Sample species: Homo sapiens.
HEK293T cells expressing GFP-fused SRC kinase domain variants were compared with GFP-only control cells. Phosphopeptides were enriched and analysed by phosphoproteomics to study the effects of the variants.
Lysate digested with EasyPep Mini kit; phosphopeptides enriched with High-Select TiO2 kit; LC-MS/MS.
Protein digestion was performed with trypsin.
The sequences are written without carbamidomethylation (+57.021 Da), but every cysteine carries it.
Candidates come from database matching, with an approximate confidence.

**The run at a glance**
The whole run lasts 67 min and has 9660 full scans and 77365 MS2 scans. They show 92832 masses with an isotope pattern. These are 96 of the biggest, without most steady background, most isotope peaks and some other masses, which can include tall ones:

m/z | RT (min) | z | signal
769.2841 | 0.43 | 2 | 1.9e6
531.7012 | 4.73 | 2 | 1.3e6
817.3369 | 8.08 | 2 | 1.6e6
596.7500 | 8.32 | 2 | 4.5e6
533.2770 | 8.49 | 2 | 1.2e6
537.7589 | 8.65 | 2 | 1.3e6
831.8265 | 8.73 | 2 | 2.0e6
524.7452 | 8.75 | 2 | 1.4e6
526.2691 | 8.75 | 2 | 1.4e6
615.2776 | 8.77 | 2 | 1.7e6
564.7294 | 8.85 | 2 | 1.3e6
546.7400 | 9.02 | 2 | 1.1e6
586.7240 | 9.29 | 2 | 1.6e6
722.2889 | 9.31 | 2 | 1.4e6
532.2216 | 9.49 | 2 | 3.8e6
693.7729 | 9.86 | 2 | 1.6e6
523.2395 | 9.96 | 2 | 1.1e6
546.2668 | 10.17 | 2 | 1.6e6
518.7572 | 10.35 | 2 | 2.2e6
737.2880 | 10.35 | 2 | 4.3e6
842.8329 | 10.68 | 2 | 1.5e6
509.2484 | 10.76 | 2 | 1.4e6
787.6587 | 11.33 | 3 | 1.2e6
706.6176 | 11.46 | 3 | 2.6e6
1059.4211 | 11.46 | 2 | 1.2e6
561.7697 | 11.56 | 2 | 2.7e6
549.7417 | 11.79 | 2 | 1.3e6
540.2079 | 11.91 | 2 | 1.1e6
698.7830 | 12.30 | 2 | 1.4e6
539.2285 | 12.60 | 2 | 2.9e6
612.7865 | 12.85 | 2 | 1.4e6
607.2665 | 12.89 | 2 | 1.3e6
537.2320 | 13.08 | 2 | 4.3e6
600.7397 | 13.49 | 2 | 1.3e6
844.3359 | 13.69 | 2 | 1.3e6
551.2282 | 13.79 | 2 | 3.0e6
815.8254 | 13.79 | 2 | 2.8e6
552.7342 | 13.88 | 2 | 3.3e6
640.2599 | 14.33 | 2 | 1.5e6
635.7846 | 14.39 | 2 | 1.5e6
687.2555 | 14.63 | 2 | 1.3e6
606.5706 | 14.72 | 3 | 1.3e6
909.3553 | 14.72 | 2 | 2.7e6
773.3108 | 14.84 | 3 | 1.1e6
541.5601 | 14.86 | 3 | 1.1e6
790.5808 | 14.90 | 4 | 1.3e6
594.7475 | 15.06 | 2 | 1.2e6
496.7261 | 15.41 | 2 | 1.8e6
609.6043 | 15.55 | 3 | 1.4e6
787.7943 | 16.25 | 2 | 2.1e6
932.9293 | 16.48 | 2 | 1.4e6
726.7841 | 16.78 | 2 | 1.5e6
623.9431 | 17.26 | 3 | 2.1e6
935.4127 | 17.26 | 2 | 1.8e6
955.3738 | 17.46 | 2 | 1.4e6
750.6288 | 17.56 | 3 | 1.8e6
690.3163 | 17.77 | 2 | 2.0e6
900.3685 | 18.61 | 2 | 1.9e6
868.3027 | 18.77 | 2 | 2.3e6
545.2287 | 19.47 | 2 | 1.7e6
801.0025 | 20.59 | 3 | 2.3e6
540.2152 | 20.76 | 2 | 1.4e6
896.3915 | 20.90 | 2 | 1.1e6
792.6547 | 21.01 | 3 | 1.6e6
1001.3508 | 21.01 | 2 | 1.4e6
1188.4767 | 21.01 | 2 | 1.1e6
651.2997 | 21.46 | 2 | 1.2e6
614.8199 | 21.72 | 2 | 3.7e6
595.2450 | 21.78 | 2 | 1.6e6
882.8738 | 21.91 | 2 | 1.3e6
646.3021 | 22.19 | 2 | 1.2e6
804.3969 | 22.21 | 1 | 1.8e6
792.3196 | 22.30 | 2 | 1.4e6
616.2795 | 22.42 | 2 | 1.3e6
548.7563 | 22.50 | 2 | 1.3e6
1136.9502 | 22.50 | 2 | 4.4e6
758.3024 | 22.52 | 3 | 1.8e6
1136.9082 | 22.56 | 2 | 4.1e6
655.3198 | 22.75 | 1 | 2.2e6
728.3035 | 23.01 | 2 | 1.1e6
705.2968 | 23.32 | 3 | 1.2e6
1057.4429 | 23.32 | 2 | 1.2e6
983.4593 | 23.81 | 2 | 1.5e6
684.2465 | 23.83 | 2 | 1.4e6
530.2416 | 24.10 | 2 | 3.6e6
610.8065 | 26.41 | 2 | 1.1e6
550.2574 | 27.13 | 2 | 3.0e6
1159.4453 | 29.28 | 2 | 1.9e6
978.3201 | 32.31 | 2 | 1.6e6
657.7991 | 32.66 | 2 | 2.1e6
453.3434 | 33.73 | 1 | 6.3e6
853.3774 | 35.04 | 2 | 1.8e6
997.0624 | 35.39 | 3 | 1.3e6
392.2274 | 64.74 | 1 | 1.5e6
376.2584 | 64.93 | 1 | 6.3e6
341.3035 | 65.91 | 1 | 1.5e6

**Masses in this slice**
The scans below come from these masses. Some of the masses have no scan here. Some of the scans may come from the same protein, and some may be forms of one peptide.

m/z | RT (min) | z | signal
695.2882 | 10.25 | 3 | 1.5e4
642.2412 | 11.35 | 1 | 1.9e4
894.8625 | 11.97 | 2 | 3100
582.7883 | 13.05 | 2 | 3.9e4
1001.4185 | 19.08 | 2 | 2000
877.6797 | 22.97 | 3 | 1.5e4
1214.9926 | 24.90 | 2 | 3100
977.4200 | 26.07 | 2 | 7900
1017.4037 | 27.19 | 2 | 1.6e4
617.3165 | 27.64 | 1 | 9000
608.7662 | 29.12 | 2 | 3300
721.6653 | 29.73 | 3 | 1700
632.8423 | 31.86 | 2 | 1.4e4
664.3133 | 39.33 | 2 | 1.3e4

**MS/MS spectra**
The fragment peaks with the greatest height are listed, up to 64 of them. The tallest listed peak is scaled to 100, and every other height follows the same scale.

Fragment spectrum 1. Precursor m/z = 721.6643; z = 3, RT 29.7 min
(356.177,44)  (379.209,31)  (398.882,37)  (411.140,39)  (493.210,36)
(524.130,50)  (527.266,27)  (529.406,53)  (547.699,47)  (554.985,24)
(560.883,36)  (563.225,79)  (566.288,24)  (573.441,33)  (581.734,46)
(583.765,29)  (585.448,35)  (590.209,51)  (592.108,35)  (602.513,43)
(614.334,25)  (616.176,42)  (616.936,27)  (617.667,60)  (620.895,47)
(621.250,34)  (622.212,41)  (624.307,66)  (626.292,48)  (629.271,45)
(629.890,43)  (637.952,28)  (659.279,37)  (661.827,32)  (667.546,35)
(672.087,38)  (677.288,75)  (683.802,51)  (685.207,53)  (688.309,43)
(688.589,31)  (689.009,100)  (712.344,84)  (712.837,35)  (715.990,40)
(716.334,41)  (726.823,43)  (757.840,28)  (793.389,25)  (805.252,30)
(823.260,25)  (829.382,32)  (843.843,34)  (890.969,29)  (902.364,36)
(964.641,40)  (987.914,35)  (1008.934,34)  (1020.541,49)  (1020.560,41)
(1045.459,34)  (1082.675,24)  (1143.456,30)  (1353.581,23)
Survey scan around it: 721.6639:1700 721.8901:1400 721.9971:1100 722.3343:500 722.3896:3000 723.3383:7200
Marked peaks:
y4: 527.266
y5 +P: 624.307
y6++ +S: 356.177
y9 +PLV: 1020.541
b9: 1143.456
b11 +PL: 1353.581
b11++: 677.288
b12++ +V: 726.823
b17++: 1008.934
y7-NH3: 793.389
y10-H2O++: 566.288
b9-H3PO4: 1045.459
b9-H2O++: 563.225
precursor-H3PO4+++: 689.009
precursor-NH3+++: 715.990
Proposed sequence: S(ph)ESPFRETEPLVSPHQDK - about even, 55%; or SES(ph)PFRETEPLVSPHQDK - less likely, 30%; or anything else - less likely, 15%

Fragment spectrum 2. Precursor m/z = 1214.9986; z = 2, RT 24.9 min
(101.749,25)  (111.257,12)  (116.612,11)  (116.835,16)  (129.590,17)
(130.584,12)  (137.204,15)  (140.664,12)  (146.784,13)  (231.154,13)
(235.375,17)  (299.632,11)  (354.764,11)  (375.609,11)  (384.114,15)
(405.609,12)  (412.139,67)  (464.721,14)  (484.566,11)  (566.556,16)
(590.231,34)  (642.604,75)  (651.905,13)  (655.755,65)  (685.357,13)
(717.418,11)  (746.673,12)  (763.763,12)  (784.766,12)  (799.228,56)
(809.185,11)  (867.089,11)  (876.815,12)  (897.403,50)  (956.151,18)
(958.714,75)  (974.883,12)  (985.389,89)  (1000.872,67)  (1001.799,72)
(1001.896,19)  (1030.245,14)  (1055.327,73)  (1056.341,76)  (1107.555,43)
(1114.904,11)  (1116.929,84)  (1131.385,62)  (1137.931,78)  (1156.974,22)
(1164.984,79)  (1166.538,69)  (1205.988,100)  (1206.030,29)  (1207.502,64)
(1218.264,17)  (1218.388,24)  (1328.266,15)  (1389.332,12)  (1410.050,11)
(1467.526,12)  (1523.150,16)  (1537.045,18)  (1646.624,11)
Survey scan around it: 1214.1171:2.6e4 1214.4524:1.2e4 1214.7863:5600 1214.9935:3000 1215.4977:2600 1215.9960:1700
Marked peaks:
y12: 1646.624
precursor-H2O++: 1205.988
Proposed sequence: IHCTDRPFKCNY(ph)CSFDTK - less likely, 25%; or IHCTDRPFKCNYCS(ph)FDTK - less likely, 10%; or IHCTDRPFKCNYCSFDT(ph)K - less likely, 5%; or anything else - about even, 60%

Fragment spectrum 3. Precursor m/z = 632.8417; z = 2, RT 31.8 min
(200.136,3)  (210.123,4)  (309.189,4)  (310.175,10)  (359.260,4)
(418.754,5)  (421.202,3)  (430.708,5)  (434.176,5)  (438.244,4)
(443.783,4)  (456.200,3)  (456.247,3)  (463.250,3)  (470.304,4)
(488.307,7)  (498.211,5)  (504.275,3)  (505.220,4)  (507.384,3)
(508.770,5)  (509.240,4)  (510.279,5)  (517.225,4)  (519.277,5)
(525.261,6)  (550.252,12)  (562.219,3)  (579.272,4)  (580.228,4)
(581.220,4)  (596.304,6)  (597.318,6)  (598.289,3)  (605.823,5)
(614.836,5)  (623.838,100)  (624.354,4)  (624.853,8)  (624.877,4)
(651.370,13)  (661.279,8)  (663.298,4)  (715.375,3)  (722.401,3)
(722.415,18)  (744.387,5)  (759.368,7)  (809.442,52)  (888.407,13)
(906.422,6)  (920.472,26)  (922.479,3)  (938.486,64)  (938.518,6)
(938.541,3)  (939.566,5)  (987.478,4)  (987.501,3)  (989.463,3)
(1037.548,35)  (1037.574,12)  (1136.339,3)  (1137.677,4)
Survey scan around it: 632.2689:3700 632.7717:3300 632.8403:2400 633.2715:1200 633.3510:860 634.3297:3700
Marked peaks:
y3 +VIK: 359.260
y4 +E: 488.307
y5 +Y: 651.370
y6 +A: 722.415
y7 +S: 809.442
y8 +E: 938.486
y9 +V: 1037.548
y9++: 519.277
b4: 456.247
b8: 906.422
y4-H2O: 470.304
y8-H2O: 920.472
y9-H2O++: 510.279
b2-H2O: 210.123
b3-H2O: 309.189
b3-NH3: 310.175
b5-H2O: 525.261
b6-H2O: 596.304
b7-H2O: 759.368
b8-H2O: 888.407
b9-H2O: 987.478
a2: 200.136
precursor-H2O++: 623.838
Proposed sequence: QVVESAYEVIK - almost certain, 99%

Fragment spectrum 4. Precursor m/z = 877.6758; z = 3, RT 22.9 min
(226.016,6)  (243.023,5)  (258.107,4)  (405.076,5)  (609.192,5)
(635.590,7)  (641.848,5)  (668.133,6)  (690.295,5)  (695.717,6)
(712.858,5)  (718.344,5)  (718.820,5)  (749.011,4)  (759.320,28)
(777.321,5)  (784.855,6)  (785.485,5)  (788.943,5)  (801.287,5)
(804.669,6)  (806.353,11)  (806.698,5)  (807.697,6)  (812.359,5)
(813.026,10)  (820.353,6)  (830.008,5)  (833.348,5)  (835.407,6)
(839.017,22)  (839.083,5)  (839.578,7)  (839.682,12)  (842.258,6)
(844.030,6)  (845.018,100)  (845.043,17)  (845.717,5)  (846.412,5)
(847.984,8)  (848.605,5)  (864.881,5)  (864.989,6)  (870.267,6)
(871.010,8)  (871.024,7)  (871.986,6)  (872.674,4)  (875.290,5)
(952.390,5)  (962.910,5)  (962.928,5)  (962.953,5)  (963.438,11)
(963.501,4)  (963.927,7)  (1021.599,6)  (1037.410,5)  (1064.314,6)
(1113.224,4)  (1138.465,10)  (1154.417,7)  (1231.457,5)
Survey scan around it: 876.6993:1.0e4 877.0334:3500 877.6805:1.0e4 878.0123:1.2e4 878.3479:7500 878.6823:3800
Marked peaks:
y15++: 784.855
y19++: 962.928
y22++ +PSS(ph): 1138.465
y22+++: 759.320
y20-H2O++: 1037.410
b3-H3PO4: 258.107
b6-H3PO4: 609.192
precursor-H3PO4+++: 845.018
precursor-NH3+++: 871.986
Proposed sequence: S(ph)STPSS(ph)PTGTSSSDSGGHHIGWGER - less likely, 25%; or SST(ph)PSS(ph)PTGTSSSDSGGHHIGWGER - less likely, 15%; or SS(ph)TPSS(ph)PTGTSSSDSGGHHIGWGER - less likely, 5%; or S(ph)STPS(ph)SPTGTSSSDSGGHHIGWGER - less likely, 5%; or anything else - about even, 50%

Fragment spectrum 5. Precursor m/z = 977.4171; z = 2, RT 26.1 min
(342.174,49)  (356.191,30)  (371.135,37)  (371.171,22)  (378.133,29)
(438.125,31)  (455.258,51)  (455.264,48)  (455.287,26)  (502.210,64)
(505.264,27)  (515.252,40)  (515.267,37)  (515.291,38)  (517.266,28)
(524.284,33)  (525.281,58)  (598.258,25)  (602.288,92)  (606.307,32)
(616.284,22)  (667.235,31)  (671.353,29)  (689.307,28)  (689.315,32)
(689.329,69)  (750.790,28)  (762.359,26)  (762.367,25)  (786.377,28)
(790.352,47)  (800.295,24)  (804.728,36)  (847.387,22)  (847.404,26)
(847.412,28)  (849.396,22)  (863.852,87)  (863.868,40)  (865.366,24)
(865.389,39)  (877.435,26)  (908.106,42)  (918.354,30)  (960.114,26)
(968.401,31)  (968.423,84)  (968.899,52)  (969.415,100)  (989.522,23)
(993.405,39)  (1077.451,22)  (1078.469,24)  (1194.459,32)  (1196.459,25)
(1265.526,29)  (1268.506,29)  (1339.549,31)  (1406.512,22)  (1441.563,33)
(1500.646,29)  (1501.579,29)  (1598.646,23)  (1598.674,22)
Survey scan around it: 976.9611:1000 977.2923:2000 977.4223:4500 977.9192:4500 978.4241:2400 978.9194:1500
Marked peaks:
y4: 515.252
y5 +S: 602.288
y6 +S: 689.315
y8 +GT: 847.387
y10 +DD: 1077.451
y12 +FD: 1339.549
y14 +VC: 1598.646
y15++ +Q: 863.852
b3 +LNQ: 356.191
b4 +V: 455.264
b6 +CF: 762.359
b11: 1265.526
b5-NH3: 598.258
precursor-H2O++: 968.401
precursor-NH3++: 968.899
NQV internal: 342.174
NQVC internal: 502.210
Proposed sequence: LNQVCFDDDGTSSPQDR - almost certain, 99%

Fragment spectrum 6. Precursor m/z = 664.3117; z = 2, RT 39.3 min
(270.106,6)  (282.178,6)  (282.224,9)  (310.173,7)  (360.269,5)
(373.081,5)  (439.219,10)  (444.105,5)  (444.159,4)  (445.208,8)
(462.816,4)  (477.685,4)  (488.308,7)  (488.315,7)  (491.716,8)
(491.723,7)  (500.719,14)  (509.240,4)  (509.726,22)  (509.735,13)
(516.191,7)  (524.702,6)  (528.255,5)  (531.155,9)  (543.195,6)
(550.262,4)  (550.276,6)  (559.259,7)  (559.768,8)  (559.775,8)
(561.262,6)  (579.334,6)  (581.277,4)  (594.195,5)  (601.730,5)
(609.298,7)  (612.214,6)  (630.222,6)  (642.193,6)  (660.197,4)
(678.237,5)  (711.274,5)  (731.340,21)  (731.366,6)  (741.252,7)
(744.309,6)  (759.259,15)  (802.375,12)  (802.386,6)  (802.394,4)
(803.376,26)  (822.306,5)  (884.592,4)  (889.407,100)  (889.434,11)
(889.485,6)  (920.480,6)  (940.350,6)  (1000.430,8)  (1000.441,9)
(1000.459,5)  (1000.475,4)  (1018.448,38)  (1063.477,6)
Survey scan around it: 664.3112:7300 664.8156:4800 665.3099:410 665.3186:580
Marked peaks:
y4: 488.308
y5 +Y(ph): 731.340
y6 +A: 802.375
y7 +S: 889.407
y7++: 445.208
y8 +E: 1018.448
y8++: 509.726
y9++ +V: 559.259
b3 +(pyro)-QVV: 310.173
b4 +E: 439.219
y8-H2O: 1000.441
y8-H2O++: 500.719
y9-H2O++: 550.262
b7-H2O: 822.306
a3: 282.178
Y(ph)E internal: 373.081
Proposed sequence: (pyro)-QVVESAY(ph)EVIK - almost certain, 99%

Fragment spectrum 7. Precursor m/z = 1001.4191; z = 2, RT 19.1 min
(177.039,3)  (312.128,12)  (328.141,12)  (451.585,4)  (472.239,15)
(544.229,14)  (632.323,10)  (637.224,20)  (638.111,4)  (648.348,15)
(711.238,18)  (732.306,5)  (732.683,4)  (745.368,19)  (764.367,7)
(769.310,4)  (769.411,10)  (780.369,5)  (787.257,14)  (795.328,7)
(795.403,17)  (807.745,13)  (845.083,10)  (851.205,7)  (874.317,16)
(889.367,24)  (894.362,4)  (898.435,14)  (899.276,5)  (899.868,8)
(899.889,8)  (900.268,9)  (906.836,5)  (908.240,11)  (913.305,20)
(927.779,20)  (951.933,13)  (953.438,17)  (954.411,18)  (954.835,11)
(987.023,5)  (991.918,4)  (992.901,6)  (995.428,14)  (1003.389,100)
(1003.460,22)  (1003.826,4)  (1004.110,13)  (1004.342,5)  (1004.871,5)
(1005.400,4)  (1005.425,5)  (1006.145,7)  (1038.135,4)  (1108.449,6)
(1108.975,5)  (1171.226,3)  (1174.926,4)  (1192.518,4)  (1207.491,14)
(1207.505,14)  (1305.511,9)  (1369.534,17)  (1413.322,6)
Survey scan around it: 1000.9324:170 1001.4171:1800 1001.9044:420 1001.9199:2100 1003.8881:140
Marked peaks:
y8: 894.362
y9 +T: 995.428
y11 +PD: 1207.505
y17++: 889.367
b3 +SHS: 312.128
b8: 795.328
b11 +PDT: 1108.449
y12-NH3: 1305.511
precursor-NH3++: 992.901
Proposed sequence: SHSPSSPDPDTPS(ph)PVGDSR - more likely than not, 65%; or SHSPSSPDPDTPSPVGDS(ph)R - less likely, 25%

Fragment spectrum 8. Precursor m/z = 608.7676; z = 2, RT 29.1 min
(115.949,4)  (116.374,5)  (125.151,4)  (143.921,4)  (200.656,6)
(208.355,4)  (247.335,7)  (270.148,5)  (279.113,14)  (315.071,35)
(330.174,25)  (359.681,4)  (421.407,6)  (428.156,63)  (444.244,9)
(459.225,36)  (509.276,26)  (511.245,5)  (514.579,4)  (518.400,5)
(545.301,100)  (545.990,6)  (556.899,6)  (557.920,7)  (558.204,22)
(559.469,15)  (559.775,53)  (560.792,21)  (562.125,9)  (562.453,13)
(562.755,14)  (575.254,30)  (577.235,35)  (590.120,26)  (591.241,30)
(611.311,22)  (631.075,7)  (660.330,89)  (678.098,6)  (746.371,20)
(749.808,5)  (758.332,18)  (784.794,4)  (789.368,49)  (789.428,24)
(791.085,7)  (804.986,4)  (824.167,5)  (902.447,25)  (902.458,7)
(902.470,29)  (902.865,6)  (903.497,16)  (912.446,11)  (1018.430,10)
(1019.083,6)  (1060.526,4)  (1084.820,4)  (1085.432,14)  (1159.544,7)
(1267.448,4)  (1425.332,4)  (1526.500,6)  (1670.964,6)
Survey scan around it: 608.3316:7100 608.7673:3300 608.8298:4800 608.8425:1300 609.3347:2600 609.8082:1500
Marked peaks:
y5: 545.301
y6 +D: 660.330
y7 +E: 789.368
y8 +L: 902.458
b2 +S(ph)F: 315.071
b3 +L: 428.156
b3-H3PO4: 330.174
b4-H3PO4: 459.225
precursor-H3PO4++: 559.775
Proposed sequence: S(ph)FLEDTTPAR - highly likely, 90%

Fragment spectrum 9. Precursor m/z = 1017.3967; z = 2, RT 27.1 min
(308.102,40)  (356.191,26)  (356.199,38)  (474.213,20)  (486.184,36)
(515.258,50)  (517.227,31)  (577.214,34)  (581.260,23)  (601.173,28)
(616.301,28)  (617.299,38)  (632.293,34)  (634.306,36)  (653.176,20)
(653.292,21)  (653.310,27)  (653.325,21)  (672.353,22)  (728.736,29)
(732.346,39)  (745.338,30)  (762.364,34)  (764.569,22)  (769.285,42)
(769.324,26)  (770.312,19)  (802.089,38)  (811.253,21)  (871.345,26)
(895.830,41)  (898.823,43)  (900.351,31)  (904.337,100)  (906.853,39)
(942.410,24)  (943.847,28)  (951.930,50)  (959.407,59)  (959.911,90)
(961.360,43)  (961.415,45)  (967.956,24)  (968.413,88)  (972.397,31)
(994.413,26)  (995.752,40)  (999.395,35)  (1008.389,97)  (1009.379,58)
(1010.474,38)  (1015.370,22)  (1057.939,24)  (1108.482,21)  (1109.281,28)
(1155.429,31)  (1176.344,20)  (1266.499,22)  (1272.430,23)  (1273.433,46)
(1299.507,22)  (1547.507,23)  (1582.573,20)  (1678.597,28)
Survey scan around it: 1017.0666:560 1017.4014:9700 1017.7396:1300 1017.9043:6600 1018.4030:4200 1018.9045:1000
Compared with scan 5, the neutral mass is about 79.96 Da heavier. Recurring here: that scan's b3, b6 and y4. Moved by the same mass: that scan's y6 to 769.285, y14 to 1678.597.
Marked peaks:
y4: 515.258
y6 +SS(ph): 769.285
y11: 1272.430
y14 +VCF: 1678.597
b3 +LNQ: 356.191
b6 +VCF: 762.364
b6-NH3: 745.338
precursor-H3PO4++: 968.413
precursor-H2O++: 1008.389
Proposed sequence: LNQVCFDDDGTSS(ph)PQDR - more likely than not, 75%; or LNQVCFDDDGTS(ph)SPQDR - less likely, 10%

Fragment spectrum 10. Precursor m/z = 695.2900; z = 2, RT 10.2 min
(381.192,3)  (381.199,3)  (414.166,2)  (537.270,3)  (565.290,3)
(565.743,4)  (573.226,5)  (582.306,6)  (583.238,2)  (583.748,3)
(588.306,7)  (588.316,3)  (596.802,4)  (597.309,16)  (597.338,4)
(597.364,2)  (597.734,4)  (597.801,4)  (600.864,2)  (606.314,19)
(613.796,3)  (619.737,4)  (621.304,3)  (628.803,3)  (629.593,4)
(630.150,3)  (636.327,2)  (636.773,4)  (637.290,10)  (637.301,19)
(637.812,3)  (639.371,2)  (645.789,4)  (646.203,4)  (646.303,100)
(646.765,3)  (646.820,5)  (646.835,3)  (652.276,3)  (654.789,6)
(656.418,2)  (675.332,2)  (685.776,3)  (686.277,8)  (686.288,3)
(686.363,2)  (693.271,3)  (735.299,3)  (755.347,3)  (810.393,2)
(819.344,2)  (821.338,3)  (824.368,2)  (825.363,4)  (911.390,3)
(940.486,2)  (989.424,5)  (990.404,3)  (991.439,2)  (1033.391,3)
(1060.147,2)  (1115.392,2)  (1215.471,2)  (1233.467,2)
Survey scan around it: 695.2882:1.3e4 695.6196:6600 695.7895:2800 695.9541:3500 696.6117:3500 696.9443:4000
Marked peaks:
y7: 755.347
y10++ +RSS(ph): 583.238
b3 +SHR: 381.199
b7: 821.338
b11: 1215.471
y8-H3PO4: 824.368
y9-H3PO4: 911.390
b6-H3PO4: 636.327
b9-H3PO4: 989.424
precursor-H3PO4++: 646.303
precursor-H2O++: 686.277
Proposed sequence: SHRSS(ph)VSS(ph)VGAR - about even, 60%; or SHRS(ph)SVSS(ph)VGAR - less likely, 20%; or SHRSS(ph)VS(ph)SVGAR - less likely, 10%

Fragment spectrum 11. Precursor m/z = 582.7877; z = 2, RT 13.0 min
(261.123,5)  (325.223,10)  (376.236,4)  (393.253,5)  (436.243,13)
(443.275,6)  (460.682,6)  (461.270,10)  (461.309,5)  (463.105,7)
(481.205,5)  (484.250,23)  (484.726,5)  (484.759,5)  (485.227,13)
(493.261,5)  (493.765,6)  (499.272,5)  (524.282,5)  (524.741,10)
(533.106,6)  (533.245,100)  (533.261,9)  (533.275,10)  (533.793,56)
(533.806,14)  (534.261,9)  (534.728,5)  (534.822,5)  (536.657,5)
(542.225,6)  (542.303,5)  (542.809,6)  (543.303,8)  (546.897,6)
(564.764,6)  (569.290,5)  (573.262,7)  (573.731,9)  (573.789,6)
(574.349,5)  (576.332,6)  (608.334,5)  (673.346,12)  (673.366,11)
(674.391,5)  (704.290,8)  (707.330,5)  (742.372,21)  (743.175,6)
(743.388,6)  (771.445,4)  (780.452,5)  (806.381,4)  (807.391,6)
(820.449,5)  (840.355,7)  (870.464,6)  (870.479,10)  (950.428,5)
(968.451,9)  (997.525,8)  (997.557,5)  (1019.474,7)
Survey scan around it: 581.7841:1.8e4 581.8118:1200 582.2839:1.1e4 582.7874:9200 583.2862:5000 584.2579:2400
Marked peaks:
y4: 461.270
y6 +PD: 673.346
y7 +S(ph): 840.355
y8 +K: 968.451
y8++: 484.726
y9++ +V: 534.261
b3 +PVK: 325.223
b6 +S(ph)PD: 704.290
y7-H3PO4: 742.372
y8-H3PO4: 870.464
y8-H2O: 950.428
b8-H3PO4: 807.391
precursor-H3PO4++: 533.793
precursor-H2O++: 573.789
Proposed sequence: PVKS(ph)PDNSIK - almost certain, 99%

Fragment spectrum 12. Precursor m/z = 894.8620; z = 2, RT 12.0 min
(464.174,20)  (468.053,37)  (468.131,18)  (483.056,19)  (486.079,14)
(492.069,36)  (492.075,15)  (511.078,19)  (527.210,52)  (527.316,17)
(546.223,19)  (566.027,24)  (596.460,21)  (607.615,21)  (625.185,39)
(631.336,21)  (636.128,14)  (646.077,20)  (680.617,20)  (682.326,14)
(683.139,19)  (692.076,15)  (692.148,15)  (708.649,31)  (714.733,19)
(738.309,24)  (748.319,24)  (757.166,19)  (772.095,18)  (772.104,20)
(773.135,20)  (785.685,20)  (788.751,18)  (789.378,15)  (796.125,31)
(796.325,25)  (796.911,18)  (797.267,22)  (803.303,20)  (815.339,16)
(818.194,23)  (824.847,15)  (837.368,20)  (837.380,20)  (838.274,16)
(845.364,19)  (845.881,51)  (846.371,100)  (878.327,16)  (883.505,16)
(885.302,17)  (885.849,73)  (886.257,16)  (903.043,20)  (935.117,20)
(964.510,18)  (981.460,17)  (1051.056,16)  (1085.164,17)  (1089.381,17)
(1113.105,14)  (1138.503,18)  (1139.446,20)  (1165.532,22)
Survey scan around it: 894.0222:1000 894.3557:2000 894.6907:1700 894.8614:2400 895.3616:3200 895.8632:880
Marked peaks:
b6: 625.185
b6-H3PO4: 527.210
b11-H3PO4: 1089.381
precursor-H3PO4++: 845.881
precursor-H2O++: 885.849
Proposed sequence: AEDGAT(ph)PS(ph)PSNETPKK - less likely, 25%; or AEDGAT(ph)PSPSNET(ph)PKK - less likely, 20%; or AEDGAT(ph)PSPS(ph)NETPKK - less likely, 5%; or anything else - about even, 50%

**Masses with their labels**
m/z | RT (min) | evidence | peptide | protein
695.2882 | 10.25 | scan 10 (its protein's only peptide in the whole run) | SHRSS(ph)VSS(ph)VGAR (site uncertain) | FRMD8P1 (or a close relative) (rests on one peptide)
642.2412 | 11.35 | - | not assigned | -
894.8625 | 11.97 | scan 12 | AEDGAT(ph)PS(ph)PSNETPKK (only a guess) | MARCKS, if the peptide is right
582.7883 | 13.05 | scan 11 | PVKS(ph)PDNSIK | RCOR1
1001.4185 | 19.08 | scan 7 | SHSPSSPDPDTPS(ph)PVGDSR (site uncertain) | STIM1
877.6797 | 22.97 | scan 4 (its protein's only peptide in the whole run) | S(ph)STPSS(ph)PTGTSSSDSGGHHIGWGER (only a guess) | PHKA2, if the peptide is right (rests on one peptide)
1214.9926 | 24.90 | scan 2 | IHCTDRPFKCNY(ph)CSFDTK (only a guess) | ZFP64 (or a close relative), if the peptide is right
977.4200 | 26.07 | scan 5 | LNQVCFDDDGTSSPQDR | NUP93
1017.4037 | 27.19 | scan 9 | LNQVCFDDDGTSS(ph)PQDR (site uncertain) | NUP93
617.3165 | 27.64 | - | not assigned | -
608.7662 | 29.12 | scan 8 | S(ph)FLEDTTPAR | RABL6
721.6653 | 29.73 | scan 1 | S(ph)ESPFRETEPLVSPHQDK (site uncertain) | SETD2
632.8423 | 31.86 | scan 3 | QVVESAYEVIK | LDHA
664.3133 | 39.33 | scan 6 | (pyro)-QVVESAY(ph)EVIK | LDHA